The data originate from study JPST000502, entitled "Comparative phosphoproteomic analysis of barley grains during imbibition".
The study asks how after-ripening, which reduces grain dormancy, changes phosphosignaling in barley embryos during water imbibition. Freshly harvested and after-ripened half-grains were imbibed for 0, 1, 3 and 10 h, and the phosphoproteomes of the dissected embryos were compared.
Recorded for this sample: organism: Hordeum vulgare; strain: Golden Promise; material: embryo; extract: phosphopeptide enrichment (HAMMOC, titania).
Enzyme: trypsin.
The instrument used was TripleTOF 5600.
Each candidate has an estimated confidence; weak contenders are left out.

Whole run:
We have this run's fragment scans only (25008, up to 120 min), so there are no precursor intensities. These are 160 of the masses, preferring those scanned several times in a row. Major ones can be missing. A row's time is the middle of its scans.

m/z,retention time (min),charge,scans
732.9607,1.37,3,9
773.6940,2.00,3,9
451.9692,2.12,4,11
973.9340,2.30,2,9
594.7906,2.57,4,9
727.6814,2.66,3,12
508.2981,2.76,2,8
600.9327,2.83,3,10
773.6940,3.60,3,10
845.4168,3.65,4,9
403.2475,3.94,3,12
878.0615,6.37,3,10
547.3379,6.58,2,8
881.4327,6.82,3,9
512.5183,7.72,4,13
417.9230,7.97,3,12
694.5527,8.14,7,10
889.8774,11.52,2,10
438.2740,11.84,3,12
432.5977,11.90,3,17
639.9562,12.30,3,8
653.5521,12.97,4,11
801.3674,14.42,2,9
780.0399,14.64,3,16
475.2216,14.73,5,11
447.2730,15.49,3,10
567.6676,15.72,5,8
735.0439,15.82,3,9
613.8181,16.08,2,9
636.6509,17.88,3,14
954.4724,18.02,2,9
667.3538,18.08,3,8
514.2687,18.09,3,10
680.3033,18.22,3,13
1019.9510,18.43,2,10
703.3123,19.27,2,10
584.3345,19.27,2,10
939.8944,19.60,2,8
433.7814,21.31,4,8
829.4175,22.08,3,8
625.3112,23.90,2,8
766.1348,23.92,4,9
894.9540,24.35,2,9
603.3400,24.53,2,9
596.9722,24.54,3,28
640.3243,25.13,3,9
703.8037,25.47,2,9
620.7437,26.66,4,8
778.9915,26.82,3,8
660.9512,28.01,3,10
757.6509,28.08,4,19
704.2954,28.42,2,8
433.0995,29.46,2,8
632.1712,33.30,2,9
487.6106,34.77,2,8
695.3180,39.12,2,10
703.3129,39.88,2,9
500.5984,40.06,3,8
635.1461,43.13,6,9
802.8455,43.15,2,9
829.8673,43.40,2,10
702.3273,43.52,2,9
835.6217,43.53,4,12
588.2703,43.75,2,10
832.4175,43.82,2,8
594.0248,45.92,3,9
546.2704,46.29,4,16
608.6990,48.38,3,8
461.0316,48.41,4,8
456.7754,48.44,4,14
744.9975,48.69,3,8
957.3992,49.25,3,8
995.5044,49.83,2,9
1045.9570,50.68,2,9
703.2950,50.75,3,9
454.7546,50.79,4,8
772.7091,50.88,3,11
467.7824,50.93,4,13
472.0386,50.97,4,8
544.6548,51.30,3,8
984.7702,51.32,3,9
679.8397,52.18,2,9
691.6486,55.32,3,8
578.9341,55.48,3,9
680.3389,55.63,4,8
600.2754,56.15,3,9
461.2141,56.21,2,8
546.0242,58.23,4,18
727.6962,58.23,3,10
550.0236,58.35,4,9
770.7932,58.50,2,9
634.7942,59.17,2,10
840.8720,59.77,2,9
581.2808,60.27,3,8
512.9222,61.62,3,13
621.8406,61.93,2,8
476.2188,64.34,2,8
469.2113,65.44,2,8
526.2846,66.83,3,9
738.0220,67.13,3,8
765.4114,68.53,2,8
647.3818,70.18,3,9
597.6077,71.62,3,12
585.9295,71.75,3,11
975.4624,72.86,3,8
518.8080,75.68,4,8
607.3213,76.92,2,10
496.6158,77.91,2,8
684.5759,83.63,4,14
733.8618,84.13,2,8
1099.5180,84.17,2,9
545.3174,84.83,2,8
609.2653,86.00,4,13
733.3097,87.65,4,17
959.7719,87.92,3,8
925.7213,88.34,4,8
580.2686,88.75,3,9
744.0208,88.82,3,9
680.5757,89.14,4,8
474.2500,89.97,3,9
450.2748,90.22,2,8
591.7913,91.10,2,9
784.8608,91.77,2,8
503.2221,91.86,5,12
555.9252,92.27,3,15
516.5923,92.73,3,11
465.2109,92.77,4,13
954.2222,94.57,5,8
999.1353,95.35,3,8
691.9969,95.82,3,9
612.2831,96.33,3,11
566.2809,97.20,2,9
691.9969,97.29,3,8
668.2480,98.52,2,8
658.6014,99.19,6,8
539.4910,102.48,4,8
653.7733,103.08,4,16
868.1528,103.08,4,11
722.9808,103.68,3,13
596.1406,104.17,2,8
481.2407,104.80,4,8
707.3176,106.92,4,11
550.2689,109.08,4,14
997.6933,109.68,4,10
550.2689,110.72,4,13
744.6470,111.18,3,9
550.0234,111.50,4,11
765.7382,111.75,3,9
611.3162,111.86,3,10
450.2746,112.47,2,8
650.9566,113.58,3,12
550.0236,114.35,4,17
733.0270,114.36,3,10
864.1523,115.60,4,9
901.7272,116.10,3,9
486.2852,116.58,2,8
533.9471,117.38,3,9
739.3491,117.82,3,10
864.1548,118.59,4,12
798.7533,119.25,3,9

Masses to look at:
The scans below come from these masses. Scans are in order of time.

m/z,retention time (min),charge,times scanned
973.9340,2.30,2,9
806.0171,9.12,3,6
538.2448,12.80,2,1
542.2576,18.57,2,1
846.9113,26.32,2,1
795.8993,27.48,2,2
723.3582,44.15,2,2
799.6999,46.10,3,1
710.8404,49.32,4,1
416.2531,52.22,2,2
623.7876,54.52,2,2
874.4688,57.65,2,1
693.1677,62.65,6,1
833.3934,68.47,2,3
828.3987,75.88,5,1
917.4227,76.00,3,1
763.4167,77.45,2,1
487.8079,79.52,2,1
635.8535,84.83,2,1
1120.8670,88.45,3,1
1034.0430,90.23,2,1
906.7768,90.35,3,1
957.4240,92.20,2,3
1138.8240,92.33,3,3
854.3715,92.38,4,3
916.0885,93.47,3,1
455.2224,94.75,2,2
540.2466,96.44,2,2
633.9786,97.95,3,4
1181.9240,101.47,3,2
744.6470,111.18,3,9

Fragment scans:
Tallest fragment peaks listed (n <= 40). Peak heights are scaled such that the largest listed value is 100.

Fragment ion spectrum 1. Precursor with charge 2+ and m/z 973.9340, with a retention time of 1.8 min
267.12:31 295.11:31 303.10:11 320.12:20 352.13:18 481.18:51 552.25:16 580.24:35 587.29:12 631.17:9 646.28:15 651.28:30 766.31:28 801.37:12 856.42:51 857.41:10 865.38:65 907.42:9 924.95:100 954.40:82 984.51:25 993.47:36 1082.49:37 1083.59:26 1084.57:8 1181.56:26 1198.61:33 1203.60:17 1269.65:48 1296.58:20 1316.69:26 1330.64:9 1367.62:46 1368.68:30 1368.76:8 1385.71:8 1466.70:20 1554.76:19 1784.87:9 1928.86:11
Possible identities:
#1 M[Oxidation]FGEVADVKPLLS[Phospho]GSWD, probability 60%
#2 M[Oxidation]FGEVADVKPLLSGS[Phospho]WD, probability 40%
Peak identities (top candidate):
  267.12 a2
  295.11 b2
  320.12 y2
  352.13 b3
  481.18 b4
  552.25 a5
  580.24 b5
  587.29 b6-CH4SO
  631.17 y5
  646.28 y6-H3PO4
  651.28 b6
  766.31 b7
  801.37 b8-CH4SO
  856.42 y8-H3PO4
  865.38 b8
  907.42 b16++
  924.95 precursor-H3PO4++
  954.40 y8
  984.51 y9-H3PO4
  993.47 b9
  1082.49 y9
  1083.59 y10-H3PO4
  1181.56 y10
  1198.61 y11-H3PO4
  1203.60 b11
  1269.65 y12-H3PO4
  1296.58 y11
  1316.69 b12
  1367.62 y12
  1385.71 b13-H3PO4
  1466.70 y13

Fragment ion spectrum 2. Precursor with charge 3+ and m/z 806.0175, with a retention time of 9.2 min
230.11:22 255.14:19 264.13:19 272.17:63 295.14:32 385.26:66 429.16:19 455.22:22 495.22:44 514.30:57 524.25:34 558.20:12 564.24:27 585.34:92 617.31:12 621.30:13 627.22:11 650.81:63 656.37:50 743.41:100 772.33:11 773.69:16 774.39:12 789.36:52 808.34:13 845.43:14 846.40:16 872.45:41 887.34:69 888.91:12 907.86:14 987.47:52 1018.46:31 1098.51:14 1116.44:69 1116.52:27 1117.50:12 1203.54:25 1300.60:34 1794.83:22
Possible identities: no confident match

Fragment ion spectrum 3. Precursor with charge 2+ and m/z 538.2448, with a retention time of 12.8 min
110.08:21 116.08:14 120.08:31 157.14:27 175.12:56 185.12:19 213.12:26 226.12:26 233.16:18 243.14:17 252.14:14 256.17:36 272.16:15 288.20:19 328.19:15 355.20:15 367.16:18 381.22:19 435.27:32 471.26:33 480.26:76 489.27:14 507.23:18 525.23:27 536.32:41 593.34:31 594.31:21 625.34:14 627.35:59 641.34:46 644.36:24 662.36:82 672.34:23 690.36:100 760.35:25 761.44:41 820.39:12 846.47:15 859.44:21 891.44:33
Possible identities:
#1 ESVS[Phospho]GTFIR, probability 99%
Peak identities:
  120.08 immonium F
  175.12 y1
  288.20 y2
  381.22 y7-H3PO4++
  435.27 y3
  536.32 y4
  593.34 y5
  662.36 y6-H3PO4
  760.35 y6
  761.44 y7-H3PO4

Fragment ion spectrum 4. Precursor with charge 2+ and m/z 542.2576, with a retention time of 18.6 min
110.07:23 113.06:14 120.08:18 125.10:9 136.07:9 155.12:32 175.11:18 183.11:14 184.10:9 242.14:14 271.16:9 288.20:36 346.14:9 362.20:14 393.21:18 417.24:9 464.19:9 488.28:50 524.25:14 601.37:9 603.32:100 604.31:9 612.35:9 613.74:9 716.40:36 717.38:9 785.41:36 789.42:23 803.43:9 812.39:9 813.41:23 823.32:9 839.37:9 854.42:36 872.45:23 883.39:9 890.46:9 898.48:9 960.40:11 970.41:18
Possible identities:
#1 LSS[Phospho]DIEALR, probability 75%
#2 LS[Phospho]SDIEALR, probability 25%
Peak identities (top candidate):
  183.11 b2-H2O
  288.20 y2
  393.21 y7-H3PO4++
  488.28 y4
  601.37 y5
  716.40 y6
  785.41 y7-H3PO4
  872.45 y8-H3PO4
  883.39 y7
  970.41 y8

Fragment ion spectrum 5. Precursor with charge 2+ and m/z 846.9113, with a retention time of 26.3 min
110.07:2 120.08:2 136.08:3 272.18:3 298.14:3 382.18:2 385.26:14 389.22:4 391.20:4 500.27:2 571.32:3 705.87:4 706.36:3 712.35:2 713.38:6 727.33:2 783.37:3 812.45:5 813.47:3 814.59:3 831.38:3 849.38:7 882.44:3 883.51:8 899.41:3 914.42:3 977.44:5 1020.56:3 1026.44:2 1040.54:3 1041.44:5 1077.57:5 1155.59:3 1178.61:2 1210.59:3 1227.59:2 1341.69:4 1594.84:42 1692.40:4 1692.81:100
Possible identities:
#1 LAS[Phospho]YTGHAVAAADIPR, probability 99%
Peak identities:
  110.07 immonium H
  272.18 y2
  385.26 y3
  571.32 y5
  705.87 y14-H3PO4++
  712.35 b7-H3PO4
  713.38 y7
  783.37 b8-H3PO4
  812.45 y8
  882.44 b9-H3PO4
  883.51 y9
  1020.56 y10
  1077.57 y11
  1178.61 y12
  1210.59 b13-H3PO4
  1341.69 y13
  1692.81 precursor

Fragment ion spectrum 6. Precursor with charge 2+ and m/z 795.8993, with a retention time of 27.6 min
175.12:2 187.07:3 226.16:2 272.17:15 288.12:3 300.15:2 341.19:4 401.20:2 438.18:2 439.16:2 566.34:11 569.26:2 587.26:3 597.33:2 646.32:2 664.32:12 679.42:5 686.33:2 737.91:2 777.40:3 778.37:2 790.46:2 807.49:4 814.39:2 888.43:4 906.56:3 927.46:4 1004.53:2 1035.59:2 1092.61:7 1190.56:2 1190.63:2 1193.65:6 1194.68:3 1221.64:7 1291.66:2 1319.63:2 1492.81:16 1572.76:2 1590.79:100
Possible identities:
#1 DALTGEVQLPKS[Phospho]PR, probability 99%
Peak identities:
  175.12 y1
  187.07 b2
  272.17 y2
  288.12 internal TGE
  300.15 b3
  341.19 y3-H3PO4
  401.20 b4
  439.16 y3
  566.34 y5-H3PO4
  569.26 b6-H2O
  587.26 b6
  597.33 y11-H3PO4++
  646.32 y11++
  664.32 y5
  679.42 y6-H3PO4
  686.33 b7
  777.40 y6
  807.49 y7-H3PO4
  814.39 b8
  888.43 y7-NH3
  906.56 y8-H3PO4
  927.46 b9
  1004.53 y8
  1035.59 y9-H3PO4
  1092.61 y10-H3PO4
  1193.65 y11-H3PO4
  1221.64 b12-H3PO4
  1291.66 y11
  1319.63 b12

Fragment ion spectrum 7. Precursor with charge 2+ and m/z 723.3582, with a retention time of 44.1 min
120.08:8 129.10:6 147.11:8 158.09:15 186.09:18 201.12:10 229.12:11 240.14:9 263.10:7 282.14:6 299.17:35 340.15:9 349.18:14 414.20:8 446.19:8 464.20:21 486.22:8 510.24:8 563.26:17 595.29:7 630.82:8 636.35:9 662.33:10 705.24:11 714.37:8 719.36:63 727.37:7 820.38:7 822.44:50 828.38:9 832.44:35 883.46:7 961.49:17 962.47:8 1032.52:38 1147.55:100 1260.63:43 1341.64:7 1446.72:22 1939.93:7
Possible identities:
#1 NAIDAELGVVDSDK, probability 99%
Peak identities:
  129.10 y1-H2O
  147.11 y1
  158.09 a2
  186.09 b2
  229.12 internal ID
  282.14 b3-NH3
  299.17 b3
  349.18 y3
  414.20 b4
  446.19 y4-H2O
  464.20 y4
  563.26 y5
  630.82 y12++
  662.33 y6
  714.37 precursor-H2O++
  719.36 y7
  727.37 b7
  832.44 y8
  883.46 b9
  961.49 y9
  1032.52 y10
  1147.55 y11
  1260.63 y12

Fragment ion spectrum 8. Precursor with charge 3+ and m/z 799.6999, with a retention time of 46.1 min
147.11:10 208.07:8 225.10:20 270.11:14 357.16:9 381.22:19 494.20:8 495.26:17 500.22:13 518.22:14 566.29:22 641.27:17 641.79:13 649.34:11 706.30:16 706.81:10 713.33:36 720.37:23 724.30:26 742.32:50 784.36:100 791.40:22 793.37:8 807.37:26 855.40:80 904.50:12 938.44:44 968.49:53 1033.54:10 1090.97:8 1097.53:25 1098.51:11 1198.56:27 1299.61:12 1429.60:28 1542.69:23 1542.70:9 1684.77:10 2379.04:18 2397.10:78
Possible identities:
#1 SHPGDFTPVC[Carbamidomethyl]TTELAAM[Oxidation]ANYAK, probability 99%
Peak identities:
  147.11 y1
  225.10 b2
  357.16 y6++
  381.22 y3
  494.20 b5
  495.26 y4
  518.22 internal PGDFT
  566.29 y5
  641.27 b6
  641.79 b12-H2O++
  649.34 y6-CH4SO
  706.30 b13-H2O++
  713.33 y6
  720.37 y7-CH4SO
  724.30 b7-H2O
  742.32 b7
  784.36 y7
  791.40 y8-CH4SO
  807.37 b15++
  855.40 y8
  938.44 b9
  968.49 y9
  1033.54 y10-CH4SO
  1097.53 y10
  1198.56 y11
  1299.61 y12
  1429.60 b13
  1542.69 b14
  1684.77 b16
  2397.10 precursor

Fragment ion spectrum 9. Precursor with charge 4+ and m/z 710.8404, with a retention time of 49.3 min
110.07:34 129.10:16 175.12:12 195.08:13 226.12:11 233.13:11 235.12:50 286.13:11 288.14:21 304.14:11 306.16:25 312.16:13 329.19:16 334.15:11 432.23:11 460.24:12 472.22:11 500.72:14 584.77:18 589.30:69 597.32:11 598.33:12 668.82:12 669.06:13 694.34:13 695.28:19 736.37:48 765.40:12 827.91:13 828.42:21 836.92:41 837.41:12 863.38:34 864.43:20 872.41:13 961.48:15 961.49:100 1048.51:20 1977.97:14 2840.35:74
Possible identities:
#1 APHPS[Phospho]PPVPHAPLGYGHSPQFPYPGR, probability 90%
Peak identities:
  110.07 immonium H
  175.12 y1
  226.12 internal PQ
  235.12 internal PH
  288.14 b3-H2O
  306.16 b3
  329.19 y3
  472.22 b5-H3PO4
  584.77 b11++
  589.30 y5
  694.34 y12-H2O++
  736.37 y6
  765.40 b8-H3PO4
  827.91 y15-H2O++
  836.92 y15++
  863.38 b8
  864.43 y7
  961.49 y8
  1048.51 y9
  1977.97 y18

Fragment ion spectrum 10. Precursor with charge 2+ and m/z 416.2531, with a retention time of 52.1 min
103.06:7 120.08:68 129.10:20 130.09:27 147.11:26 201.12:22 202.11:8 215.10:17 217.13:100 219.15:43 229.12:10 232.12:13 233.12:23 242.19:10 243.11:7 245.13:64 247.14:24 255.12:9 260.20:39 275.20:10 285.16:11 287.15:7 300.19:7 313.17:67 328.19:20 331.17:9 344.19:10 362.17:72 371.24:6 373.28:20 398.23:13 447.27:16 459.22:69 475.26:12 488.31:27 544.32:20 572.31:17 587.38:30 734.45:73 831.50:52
Possible identities:
#1 PFVDILK, probability 99%
Peak identities:
  120.08 immonium F
  129.10 y1-H2O
  130.09 y1-NH3
  147.11 y1
  215.10 internal VD
  217.13 a2
  219.15 internal FV-CO
  242.19 y2-H2O
  245.13 b2
  247.14 internal FV
  260.20 y2
  344.19 b3
  362.17 internal FVD
  373.28 y3
  459.22 b4
  475.26 internal FVDI
  488.31 y4
  544.32 a5
  572.31 b5
  587.38 y5
  734.45 y6
  831.50 precursor

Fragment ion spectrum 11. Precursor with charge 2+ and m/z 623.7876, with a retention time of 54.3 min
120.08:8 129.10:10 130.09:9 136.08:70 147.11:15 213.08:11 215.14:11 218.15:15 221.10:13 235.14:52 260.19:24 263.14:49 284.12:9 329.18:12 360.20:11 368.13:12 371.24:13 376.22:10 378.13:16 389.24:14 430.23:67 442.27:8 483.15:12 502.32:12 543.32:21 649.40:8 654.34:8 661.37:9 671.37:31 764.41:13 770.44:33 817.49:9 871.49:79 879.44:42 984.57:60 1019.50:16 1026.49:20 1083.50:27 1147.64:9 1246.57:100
Possible identities:
#1 YGM[Oxidation]DDFLEIK, probability 99%
Peak identities:
  120.08 immonium F
  129.10 y1-H2O
  130.09 y1-NH3
  136.08 immonium Y
  147.11 y1
  260.19 y2
  368.13 b3
  371.24 y3-H2O
  378.13 internal DDF
  389.24 y3
  483.15 b4
  502.32 y4
  649.40 y5
  764.41 y6
  879.44 y7
  1019.50 y9-CH4SO
  1026.49 y8
  1083.50 y9
Probable co-eluting peptide: VYITVQLPDAK, 2+, precursor 623.85. Ions: y2 218.15, b2 263.14, b3 376.22, y4 430.23, y6 671.37, y7 770.44, y9 984.57

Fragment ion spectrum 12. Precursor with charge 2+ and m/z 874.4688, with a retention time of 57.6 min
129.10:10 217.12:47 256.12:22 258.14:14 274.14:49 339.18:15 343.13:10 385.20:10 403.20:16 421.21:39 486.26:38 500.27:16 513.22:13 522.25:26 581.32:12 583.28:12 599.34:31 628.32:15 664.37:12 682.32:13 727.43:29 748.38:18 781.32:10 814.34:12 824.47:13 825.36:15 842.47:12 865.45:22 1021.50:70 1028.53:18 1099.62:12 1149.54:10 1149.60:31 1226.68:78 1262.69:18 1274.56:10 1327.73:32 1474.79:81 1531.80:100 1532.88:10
Possible identities:
#1 VETGVIKPGM[Oxidation]VVTFGPT, probability 75%
#2 VETGVIKP[Oxidation]GMVVTFGPT, probability 25%
Peak identities (top candidate):
  217.12 y2
  256.12 y3-H2O
  274.14 y3
  403.20 y4-H2O
  421.21 y4
  486.26 b5
  522.25 y5
  581.32 b6-H2O
  599.34 b6
  664.37 b13++
  727.43 b7
  824.47 b8
  842.47 precursor-CH4SO++
  865.45 precursor-H2O++
  1021.50 y10
  1028.53 b10
  1149.60 y11
  1226.68 b12
  1262.69 y12
  1327.73 b13
  1474.79 b14
  1531.80 b15

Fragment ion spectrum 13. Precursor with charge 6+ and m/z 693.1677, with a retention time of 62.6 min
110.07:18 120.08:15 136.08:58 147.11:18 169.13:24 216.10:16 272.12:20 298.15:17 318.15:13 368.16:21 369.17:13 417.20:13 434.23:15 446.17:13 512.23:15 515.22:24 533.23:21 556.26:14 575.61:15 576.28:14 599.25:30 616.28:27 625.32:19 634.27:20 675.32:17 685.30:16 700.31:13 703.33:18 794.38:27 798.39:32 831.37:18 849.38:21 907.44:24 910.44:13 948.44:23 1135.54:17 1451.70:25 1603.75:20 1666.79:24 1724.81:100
Possible identities:
#1 EAANFTSQVIIM[Oxidation]NHPGQIGNGYAPVLDC[Glutathione]HTSHIAVK, probability 20%
#2 EAANFTSQVIIMNHP[Oxidation]GQIGNGYAPVLDC[Glutathione]HTSHIAVK, probability 10%
Peak identities (top candidate):
  110.07 immonium H
  120.08 immonium F
  136.08 immonium Y
  147.11 y1
  216.10 internal SQ
  272.12 b3
  368.16 b4-H2O
  512.23 internal IM[Oxidation]NH
  515.22 b5-H2O
  533.23 b5
  575.61 y13+++
  616.28 b6-H2O
  831.37 b8-H2O
  849.38 b8
  948.44 b9
  1603.75 y27++
  1724.81 y13

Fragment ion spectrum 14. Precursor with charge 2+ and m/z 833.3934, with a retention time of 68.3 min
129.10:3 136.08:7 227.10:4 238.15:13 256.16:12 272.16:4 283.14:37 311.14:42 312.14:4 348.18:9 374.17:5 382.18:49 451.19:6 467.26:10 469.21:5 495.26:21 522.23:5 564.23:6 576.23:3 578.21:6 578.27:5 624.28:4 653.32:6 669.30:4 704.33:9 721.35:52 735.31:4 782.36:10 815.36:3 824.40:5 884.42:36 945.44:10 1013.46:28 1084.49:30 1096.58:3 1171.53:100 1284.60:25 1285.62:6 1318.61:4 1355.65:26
Possible identities:
#1 FYAISAEYPEFSNK, probability 99%
Peak identities:
  129.10 y1-H2O
  136.08 immonium Y
  227.10 internal PE
  272.16 internal AIS
  283.14 a2
  311.14 b2
  348.18 y3
  374.17 internal PEF
  382.18 b3
  467.26 a4
  495.26 b4
  653.32 b6
  704.33 y6-NH3
  721.35 y6
  782.36 b7
  824.40 precursor-H2O++
  884.42 y7
  945.44 b8
  1013.46 y8
  1084.49 y9
  1171.53 b10
  1284.60 y11
  1318.61 b11
  1355.65 y12

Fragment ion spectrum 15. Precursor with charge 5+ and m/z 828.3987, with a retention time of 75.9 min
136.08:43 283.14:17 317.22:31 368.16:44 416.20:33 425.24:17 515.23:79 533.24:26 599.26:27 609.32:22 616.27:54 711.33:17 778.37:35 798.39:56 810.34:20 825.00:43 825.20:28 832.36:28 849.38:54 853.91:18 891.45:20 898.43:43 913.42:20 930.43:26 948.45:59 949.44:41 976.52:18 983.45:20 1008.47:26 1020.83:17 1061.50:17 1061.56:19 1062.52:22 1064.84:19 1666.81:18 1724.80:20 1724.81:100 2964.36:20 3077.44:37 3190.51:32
Possible identities:
#1 EAANFTSQVIIMNHPGQIGNGYAPVLDC[Glutathione]HTSHIAVK, probability 35%
Peak identities:
  136.08 immonium Y
  317.22 y3
  368.16 b4-H2O
  425.24 internal PVLD
  515.23 b5-H2O
  533.24 b5
  616.27 b6-H2O
  825.00 precursor-NH3^5
  825.20 precursor-NH3^5 isotope
  832.36 b8-NH3
  849.38 b8
  853.91 y13-H2O++
  898.43 y14++
  930.43 b9-H2O
  948.45 b9
  1008.47 y16++
  1724.81 y13
  2964.36 y25
  3077.44 y26
  3190.51 y27

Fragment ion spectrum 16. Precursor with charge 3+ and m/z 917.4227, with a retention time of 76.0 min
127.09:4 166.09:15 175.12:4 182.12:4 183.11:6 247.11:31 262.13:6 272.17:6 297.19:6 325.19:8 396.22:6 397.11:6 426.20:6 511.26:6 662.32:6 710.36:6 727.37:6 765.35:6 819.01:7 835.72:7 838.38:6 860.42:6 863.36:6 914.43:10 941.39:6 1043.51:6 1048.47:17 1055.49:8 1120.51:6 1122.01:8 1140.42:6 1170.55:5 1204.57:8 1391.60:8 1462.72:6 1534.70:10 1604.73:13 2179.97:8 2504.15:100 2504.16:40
Possible identities:
#1 VM[Oxidation]PGGLADQAW[Trp->Kynurenin]AAASANAWAERDEDK, probability 35%
Peak identities:
  247.11 b2
  325.19 internal PGGL
  662.32 y5
  1048.47 y8
  1391.60 y12
  1604.73 y15
  2179.97 y20
  2504.15 y24

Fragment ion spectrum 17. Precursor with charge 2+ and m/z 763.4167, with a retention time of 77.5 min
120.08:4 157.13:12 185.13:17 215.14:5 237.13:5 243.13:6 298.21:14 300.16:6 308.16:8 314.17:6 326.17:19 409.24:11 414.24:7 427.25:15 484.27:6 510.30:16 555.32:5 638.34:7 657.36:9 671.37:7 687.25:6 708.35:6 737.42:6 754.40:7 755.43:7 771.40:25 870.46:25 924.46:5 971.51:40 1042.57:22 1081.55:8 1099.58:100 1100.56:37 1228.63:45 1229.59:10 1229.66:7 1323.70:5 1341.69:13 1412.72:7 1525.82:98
Possible identities:
#1 LALEGATVNFTYVK, probability 99%
Peak identities:
  120.08 immonium F
  157.13 a2
  185.13 b2
  298.21 b3
  300.16 internal LEG
  314.17 internal ALE
  409.24 y3
  427.25 b4
  484.27 b5
  510.30 y4
  555.32 b6
  638.34 b7-H2O
  657.36 y5
  737.42 b8-H2O
  754.40 precursor-H2O++
  755.43 b8
  771.40 y6
  870.46 y7
  971.51 y8
  1042.57 y9
  1081.55 y10-H2O
  1099.58 y10
  1100.56 b11-NH3
  1228.63 y11
  1323.70 y12-H2O
  1341.69 y12
  1412.72 y13
  1525.82 precursor

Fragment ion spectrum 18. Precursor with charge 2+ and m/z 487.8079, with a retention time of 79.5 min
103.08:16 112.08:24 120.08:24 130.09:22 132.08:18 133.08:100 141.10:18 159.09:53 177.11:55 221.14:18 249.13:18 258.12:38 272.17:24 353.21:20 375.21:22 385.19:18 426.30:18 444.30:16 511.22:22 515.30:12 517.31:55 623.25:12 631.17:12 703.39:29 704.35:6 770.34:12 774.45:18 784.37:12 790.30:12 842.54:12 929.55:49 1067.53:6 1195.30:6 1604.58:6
Possible identities: none found

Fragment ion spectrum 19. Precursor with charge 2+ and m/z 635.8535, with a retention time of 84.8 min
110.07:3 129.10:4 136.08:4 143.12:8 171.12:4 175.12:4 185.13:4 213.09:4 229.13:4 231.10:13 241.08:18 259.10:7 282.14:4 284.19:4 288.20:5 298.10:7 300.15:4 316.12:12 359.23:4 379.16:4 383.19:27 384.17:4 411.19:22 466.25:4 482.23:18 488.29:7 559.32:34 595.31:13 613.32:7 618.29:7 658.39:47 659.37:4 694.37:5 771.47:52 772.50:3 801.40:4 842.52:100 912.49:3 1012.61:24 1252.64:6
Possible identities:
#1 EEGIALVAEAIR, probability 99%
Peak identities:
  171.12 internal GI
  175.12 y1
  231.10 a2
  241.08 b2-H2O
  259.10 b2
  282.14 internal EGI-H2O
  288.20 y2
  298.10 b3-H2O
  300.15 internal EGI
  316.12 b3
  411.19 b4-H2O
  482.23 b5-H2O
  559.32 y5
  595.31 b6-H2O
  613.32 b6
  658.39 y6
  694.37 b7-H2O
  771.47 y7
  842.52 y8
  1012.61 y10

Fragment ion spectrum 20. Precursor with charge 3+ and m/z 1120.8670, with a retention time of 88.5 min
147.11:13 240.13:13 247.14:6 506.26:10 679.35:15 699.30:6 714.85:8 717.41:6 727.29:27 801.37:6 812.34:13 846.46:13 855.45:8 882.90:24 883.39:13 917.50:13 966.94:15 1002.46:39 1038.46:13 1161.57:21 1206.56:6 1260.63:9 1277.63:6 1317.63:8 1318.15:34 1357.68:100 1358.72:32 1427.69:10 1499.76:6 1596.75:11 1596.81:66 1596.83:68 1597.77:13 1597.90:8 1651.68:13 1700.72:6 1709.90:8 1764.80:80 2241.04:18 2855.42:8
Possible identities:
#1 DYVEGYPTEAHM[Oxidation]ELLPAAPVDEAEDGSVLVK, probability 90%
Peak identities:
  147.11 y1
  240.13 internal PAA
  679.35 y13++
  699.30 a6
  717.41 y7
  727.29 b6
  846.46 y8
  855.45 y17++
  882.90 b15++
  917.50 y9
  966.94 b17++
  1002.46 b18++
  1161.57 y11
  1260.63 y12
  1317.63 y25++
  1357.68 y13
  1427.69 y27++
  1499.76 y15
  1596.81 y16
  1651.68 b14
  1709.90 y17
  1764.80 b15

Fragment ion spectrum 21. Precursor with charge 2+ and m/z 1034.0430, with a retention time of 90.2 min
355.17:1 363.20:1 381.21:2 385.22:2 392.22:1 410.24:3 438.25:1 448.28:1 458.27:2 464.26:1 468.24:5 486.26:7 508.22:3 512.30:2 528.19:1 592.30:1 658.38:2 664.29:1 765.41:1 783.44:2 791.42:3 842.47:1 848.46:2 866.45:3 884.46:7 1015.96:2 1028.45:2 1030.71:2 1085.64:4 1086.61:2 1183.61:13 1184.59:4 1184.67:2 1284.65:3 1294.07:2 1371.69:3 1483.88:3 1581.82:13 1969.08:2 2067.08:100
Possible identities:
#1 TPSSLPLSTPPPIASIPS[Phospho]PK, probability 85%
Peak identities:
  355.17 b4-H2O
  410.24 y4-H3PO4
  468.24 b5-H2O
  486.26 b5
  508.22 y4
  592.30 y11++
  765.41 b8-H2O
  783.44 b8
  791.42 y15++
  842.47 y17-H3PO4++
  866.45 b9-H2O
  884.46 b9
  1085.64 y11-H3PO4
  1183.61 y11
  1284.65 y12
  1371.69 y13
  1483.88 y15-H3PO4
  1581.82 y15
  2067.08 precursor

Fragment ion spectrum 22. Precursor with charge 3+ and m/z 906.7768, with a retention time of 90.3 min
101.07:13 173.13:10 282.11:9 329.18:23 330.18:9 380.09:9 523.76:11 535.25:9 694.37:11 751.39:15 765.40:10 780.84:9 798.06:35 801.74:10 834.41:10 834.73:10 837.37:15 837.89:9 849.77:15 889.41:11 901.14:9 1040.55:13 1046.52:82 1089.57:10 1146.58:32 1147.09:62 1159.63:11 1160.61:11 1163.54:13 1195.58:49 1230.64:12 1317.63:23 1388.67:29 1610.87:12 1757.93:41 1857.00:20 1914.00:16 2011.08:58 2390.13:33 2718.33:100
Possible identities:
#1 SLQPDS[Phospho]PGVFFTNAAAAAPLGSAHRR, probability 90%
Peak identities:
  101.07 immonium Q
  173.13 a2
  329.18 b3
  380.09 internal PDS[Phospho]
  1040.55 y21-H3PO4++
  1146.58 y23-H3PO4++
  1147.09 y23-H3PO4++ isotope
  1159.63 y12-H2O
  1160.61 y12-NH3
  1195.58 y23++
  1610.87 y16
  1757.93 y17
  1857.00 y18
  1914.00 y19
  2011.08 y20
  2390.13 y23
  2718.33 precursor

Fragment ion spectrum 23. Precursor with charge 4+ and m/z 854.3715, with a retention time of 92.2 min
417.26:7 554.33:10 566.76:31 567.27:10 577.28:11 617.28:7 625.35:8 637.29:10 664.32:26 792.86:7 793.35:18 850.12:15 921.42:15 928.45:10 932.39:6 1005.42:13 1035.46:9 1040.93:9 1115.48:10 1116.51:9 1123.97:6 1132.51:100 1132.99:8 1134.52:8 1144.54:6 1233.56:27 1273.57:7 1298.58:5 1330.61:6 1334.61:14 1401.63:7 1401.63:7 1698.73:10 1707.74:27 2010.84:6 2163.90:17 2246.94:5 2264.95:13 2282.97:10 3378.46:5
Possible identities:
#1 RFLHASTDSEEGANS[Phospho]PTEATTPNQESTEEAK, probability 98%
Peak identities:
  417.26 b3
  554.33 b4
  566.76 y10++
  577.28 y5
  617.28 y11++
  625.35 b5
  637.29 b11++
  664.32 y6
  792.86 b15-H3PO4++
  793.35 y7
  850.12 precursor-NH3++++
  921.42 y8
  928.45 b8
  932.39 b17-NH3++
  1005.42 b18++
  1035.46 y9
  1040.93 b19++
  1115.48 y10-NH3
  1132.51 y10
  1132.99 b21-H2O++
  1144.54 b10
  1233.56 y11
  1273.57 b11
  1330.61 b12
  1334.61 y12
  1401.63 b13
  1707.74 precursor++
  2163.90 b20-H2O
  2264.95 b21-H2O
  2282.97 b21

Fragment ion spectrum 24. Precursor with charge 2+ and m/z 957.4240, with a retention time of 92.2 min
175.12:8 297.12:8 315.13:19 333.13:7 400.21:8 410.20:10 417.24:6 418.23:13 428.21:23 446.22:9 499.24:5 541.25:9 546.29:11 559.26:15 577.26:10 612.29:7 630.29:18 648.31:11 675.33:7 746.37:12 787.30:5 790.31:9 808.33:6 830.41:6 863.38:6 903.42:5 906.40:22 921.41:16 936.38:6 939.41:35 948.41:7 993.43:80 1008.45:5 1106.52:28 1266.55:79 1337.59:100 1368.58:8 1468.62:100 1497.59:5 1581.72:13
Possible identities:
#1 SGSTIMAC[Carbamidomethyl]ISC[Carbamidomethyl]AEELER, probability 99%
Peak identities:
  175.12 y1
  315.13 b4-H2O
  400.21 y3-NH3
  417.24 y3
  418.23 a5
  428.21 b5-H2O
  446.22 b5
  546.29 y4
  559.26 b6-H2O
  577.26 b6
  630.29 b7-H2O
  648.31 b7
  675.33 y5
  746.37 y6
  790.31 b8-H2O
  808.33 b8
  903.42 b9-H2O
  906.40 y7
  921.41 b9
  948.41 precursor-H2O++
  993.43 y8
  1008.45 b10
  1106.52 y9
  1266.55 y10
  1337.59 y11
  1368.58 b13
  1468.62 y12
  1497.59 b14
  1581.72 y13

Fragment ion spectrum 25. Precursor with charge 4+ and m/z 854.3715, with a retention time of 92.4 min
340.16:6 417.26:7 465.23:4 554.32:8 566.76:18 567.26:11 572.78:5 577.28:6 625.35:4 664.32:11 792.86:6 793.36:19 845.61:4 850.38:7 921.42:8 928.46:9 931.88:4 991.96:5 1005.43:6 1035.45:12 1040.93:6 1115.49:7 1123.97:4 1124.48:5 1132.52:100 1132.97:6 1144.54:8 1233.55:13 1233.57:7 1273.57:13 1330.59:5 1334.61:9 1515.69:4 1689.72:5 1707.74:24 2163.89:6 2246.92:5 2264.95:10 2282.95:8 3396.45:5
Same precursor as scan 23 and at about the same time. Shared peaks include that scan's y6, y7, y8, y9, y10, y10++, y11 and y12.
Possible identities:
#1 RFLHASTDSEEGANS[Phospho]PTEATTPNQESTEEAK, probability 95%
#2 RFLHASTDSEEGANSPT[Phospho]EATTPNQESTEEAK, probability 5%
Peak identities (top candidate):
  340.16 internal PNQ
  417.26 b3
  554.32 b4
  566.76 y10++
  572.78 b10++
  577.28 y5
  625.35 b5
  664.32 y6
  792.86 b15-H3PO4++
  793.36 y7
  921.42 y8
  928.46 b8
  931.88 b17-H2O++
  991.96 b19-H3PO4++
  1005.43 b18++
  1035.45 y9
  1040.93 b19++
  1115.49 y10-NH3
  1132.52 y10
  1132.97 b21-H2O++
  1144.54 b10
  1233.57 y11
  1273.57 b11
  1330.59 b12
  1334.61 y12
  1515.69 b14
  1707.74 precursor++
  2163.89 b20-H2O
  2264.95 b21-H2O
  2282.95 b21

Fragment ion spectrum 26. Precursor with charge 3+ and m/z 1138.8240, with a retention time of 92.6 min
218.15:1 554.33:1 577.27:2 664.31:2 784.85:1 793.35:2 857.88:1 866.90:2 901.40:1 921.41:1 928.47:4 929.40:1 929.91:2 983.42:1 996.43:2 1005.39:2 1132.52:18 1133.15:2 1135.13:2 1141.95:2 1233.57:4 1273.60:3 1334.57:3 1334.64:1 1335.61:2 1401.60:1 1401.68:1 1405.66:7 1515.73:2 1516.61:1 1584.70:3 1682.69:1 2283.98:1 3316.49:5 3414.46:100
Same neutral mass as scan 23, in a different charge state and at about the same time. Recurring here: that scan's b4, b8, y5, y6, y7, y8, y10 and y11.
Possible identities:
#1 RFLHASTDSEEGANS[Phospho]PTEATTPNQESTEEAK, probability 85%
Peak identities:
  218.15 y2
  554.33 b4
  577.27 y5
  664.31 y6
  793.35 y7
  857.88 y16-H2O++
  866.90 y16++
  901.40 y17-H3PO4++
  921.41 y8
  928.47 b8
  996.43 b18-H2O++
  1132.52 y10
  1133.15 precursor-NH3+++
  1233.57 y11
  1273.60 b11
  1405.66 y13
  1584.70 b15-H3PO4
  1682.69 b15
  3414.46 precursor

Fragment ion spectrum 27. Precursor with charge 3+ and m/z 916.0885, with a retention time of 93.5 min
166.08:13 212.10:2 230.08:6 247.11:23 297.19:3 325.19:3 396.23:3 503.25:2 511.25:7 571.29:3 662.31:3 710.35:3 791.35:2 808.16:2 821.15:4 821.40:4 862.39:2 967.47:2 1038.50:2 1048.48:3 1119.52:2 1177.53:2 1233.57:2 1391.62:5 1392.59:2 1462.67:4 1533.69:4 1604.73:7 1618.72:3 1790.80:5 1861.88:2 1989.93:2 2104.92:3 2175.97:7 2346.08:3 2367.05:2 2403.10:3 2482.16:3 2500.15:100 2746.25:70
Possible identities:
#1 VM[Oxidation]PGGLADQAWAAASANAWAERDEDK, probability 99%
Peak identities:
  212.10 internal PGG
  247.11 b2
  325.19 internal PGGL
  511.25 internal PGGLAD
  571.29 b6
  662.31 y5
  791.35 y6
  862.39 y7
  1048.48 y8
  1119.52 y9
  1233.57 y10
  1391.62 y12
  1462.67 y13
  1533.69 y14
  1604.73 y15
  1790.80 y16
  1861.88 y17
  1989.93 y18
  2104.92 y19
  2175.97 y20
  2346.08 y22
  2403.10 y23
  2482.16 y24-H2O
  2500.15 y24
  2746.25 precursor

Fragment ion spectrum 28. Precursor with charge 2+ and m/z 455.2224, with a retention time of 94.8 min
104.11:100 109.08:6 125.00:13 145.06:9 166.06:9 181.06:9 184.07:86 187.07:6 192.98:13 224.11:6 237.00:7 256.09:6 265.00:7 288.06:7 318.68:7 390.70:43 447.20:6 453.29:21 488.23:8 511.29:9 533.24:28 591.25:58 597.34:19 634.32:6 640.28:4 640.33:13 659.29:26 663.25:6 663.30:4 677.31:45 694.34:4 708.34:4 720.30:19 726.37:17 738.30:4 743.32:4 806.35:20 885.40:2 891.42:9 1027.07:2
Possible identities: no confident match

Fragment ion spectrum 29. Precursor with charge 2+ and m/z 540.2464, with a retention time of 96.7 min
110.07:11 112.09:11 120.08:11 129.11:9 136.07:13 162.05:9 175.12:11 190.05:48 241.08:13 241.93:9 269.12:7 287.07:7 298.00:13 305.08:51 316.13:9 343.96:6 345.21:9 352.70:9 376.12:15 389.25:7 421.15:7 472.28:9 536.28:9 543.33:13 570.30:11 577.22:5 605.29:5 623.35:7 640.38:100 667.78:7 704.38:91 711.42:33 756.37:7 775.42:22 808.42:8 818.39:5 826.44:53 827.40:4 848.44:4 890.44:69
Possible identities:
#1 [Acetyl]-M[Oxidation]DAPAM[Oxidation]LTR, probability 99%
Peak identities:
  112.09 immonium R-NH3
  175.12 y1
  190.05 b1
  241.08 b2-CH4SO
  287.07 b2-H2O
  305.08 b2
  316.13 internal PAM[Oxidation]
  352.70 y6++
  376.12 b3
  389.25 y3
  536.28 y4
  543.33 y5-CH4SO
  640.38 y6-CH4SO
  704.38 y6
  711.42 y7-CH4SO
  775.42 y7
  826.44 y8-CH4SO
  890.44 y8

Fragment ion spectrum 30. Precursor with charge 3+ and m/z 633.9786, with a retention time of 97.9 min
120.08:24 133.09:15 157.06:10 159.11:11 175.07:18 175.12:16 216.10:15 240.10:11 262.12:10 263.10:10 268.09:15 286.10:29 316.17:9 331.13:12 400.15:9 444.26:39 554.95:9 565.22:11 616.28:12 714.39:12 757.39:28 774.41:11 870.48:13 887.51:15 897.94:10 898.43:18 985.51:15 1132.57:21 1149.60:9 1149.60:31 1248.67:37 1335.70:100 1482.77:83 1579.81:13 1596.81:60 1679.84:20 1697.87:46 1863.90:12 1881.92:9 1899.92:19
Possible identities:
#1 DSTNFSVFDISENLRR, probability 99%
Peak identities:
  120.08 immonium F
  175.07 a2
  175.12 y1
  216.10 internal TN
  262.12 internal NF
  263.10 internal FD
  286.10 b3-H2O
  400.15 b4-H2O
  444.26 y7++
  565.22 b5
  757.39 y6-NH3
  774.41 y6
  870.48 y7-NH3
  887.51 y7
  985.51 y8-NH3
  1132.57 y9-NH3
  1149.60 y9
  1248.67 y10
  1335.70 y11
  1482.77 y12
  1579.81 y13-NH3
  1596.81 y13
  1679.84 y14-H2O
  1697.87 y14
  1899.92 precursor

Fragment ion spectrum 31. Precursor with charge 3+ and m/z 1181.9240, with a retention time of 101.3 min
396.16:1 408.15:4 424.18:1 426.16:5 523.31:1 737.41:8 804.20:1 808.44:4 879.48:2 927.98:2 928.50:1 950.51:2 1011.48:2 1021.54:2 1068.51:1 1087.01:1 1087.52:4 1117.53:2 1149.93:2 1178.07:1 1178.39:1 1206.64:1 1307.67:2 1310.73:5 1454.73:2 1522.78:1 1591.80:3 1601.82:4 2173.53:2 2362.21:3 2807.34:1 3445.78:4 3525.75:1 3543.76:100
Possible identities:
#1 APTPRPPPPASLQPDS[Phospho]PGVFFTNAAAAAPLGSAHR, probability 90%
Peak identities:
  523.31 b5
  737.41 y7
  808.44 y8
  879.48 y9
  927.98 y19++
  950.51 y10
  1011.48 y20++
  1021.54 y11
  1068.51 y22-H3PO4++
  1117.53 y22++
  1206.64 y13
  1307.67 y14
  1310.73 b13
  1454.73 y15
  1522.78 b15
  1591.80 b16-H3PO4
  1601.82 y16
  2807.34 b28
  3543.76 precursor

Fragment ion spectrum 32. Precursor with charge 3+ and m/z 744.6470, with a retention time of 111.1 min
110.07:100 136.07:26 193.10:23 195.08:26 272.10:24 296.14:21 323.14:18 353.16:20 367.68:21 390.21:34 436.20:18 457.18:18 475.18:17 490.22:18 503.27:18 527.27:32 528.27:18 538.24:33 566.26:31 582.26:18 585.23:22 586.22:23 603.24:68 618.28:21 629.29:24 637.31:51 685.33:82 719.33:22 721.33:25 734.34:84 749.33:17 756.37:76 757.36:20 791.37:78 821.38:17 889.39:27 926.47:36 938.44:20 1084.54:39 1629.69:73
Possible identities:
#1 DSSANQPAS[Phospho]PGTTFGPAGQM[Oxidation]SK, probability 65%
#2 DSSANQPASPGT[Phospho]TFGPAGQM[Oxidation]SK, probability 10%
#3 DSSANQPASPGTT[Phospho]FGPAGQM[Oxidation]SK, probability 10%
Peak identities (top candidate):
  367.68 y7++
  475.18 b5
  566.26 y5
  585.23 b6-H2O
  586.22 b6-NH3
  603.24 b6
  734.34 y7
  791.37 y8
  938.44 y9
  1629.69 y16

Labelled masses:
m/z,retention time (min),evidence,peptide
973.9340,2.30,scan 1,M[Oxidation]FGEVADVKPLLS[Phospho]GSWD (site uncertain)
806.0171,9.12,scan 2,unlabelled
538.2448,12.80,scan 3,ESVS[Phospho]GTFIR
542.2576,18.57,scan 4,LSS[Phospho]DIEALR (site uncertain)
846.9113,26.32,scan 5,LAS[Phospho]YTGHAVAAADIPR
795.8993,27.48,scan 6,DALTGEVQLPKS[Phospho]PR
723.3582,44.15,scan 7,NAIDAELGVVDSDK
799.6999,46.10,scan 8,SHPGDFTPVC[Carbamidomethyl]TTELAAM[Oxidation]ANYAK
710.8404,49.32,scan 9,APHPS[Phospho]PPVPHAPLGYGHSPQFPYPGR
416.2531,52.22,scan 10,PFVDILK
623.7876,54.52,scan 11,YGM[Oxidation]DDFLEIK
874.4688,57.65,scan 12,VETGVIKPGM[Oxidation]VVTFGPT (site uncertain)
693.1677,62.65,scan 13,EAANFTSQVIIM[Oxidation]NHPGQIGNGYAPVLDC[Glutathione]HTSHIAVK (only a guess)
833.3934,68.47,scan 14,FYAISAEYPEFSNK
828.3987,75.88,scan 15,EAANFTSQVIIMNHPGQIGNGYAPVLDC[Glutathione]HTSHIAVK (only a guess)
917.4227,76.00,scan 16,VM[Oxidation]PGGLADQAW[Trp->Kynurenin]AAASANAWAERDEDK (only a guess)
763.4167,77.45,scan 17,LALEGATVNFTYVK
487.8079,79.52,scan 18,unlabelled
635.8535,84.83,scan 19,EEGIALVAEAIR
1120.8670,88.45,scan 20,DYVEGYPTEAHM[Oxidation]ELLPAAPVDEAEDGSVLVK
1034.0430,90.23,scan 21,TPSSLPLSTPPPIASIPS[Phospho]PK
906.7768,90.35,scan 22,SLQPDS[Phospho]PGVFFTNAAAAAPLGSAHRR
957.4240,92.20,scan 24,SGSTIMAC[Carbamidomethyl]ISC[Carbamidomethyl]AEELER
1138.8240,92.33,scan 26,RFLHASTDSEEGANS[Phospho]PTEATTPNQESTEEAK
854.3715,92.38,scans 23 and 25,RFLHASTDSEEGANS[Phospho]PTEATTPNQESTEEAK
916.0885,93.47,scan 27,VM[Oxidation]PGGLADQAWAAASANAWAERDEDK
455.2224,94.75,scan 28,unlabelled
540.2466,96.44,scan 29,[Acetyl]-M[Oxidation]DAPAM[Oxidation]LTR
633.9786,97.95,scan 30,DSTNFSVFDISENLRR
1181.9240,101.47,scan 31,APTPRPPPPASLQPDS[Phospho]PGVFFTNAAAAAPLGSAHR
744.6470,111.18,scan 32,DSSANQPAS[Phospho]PGTTFGPAGQM[Oxidation]SK (site uncertain)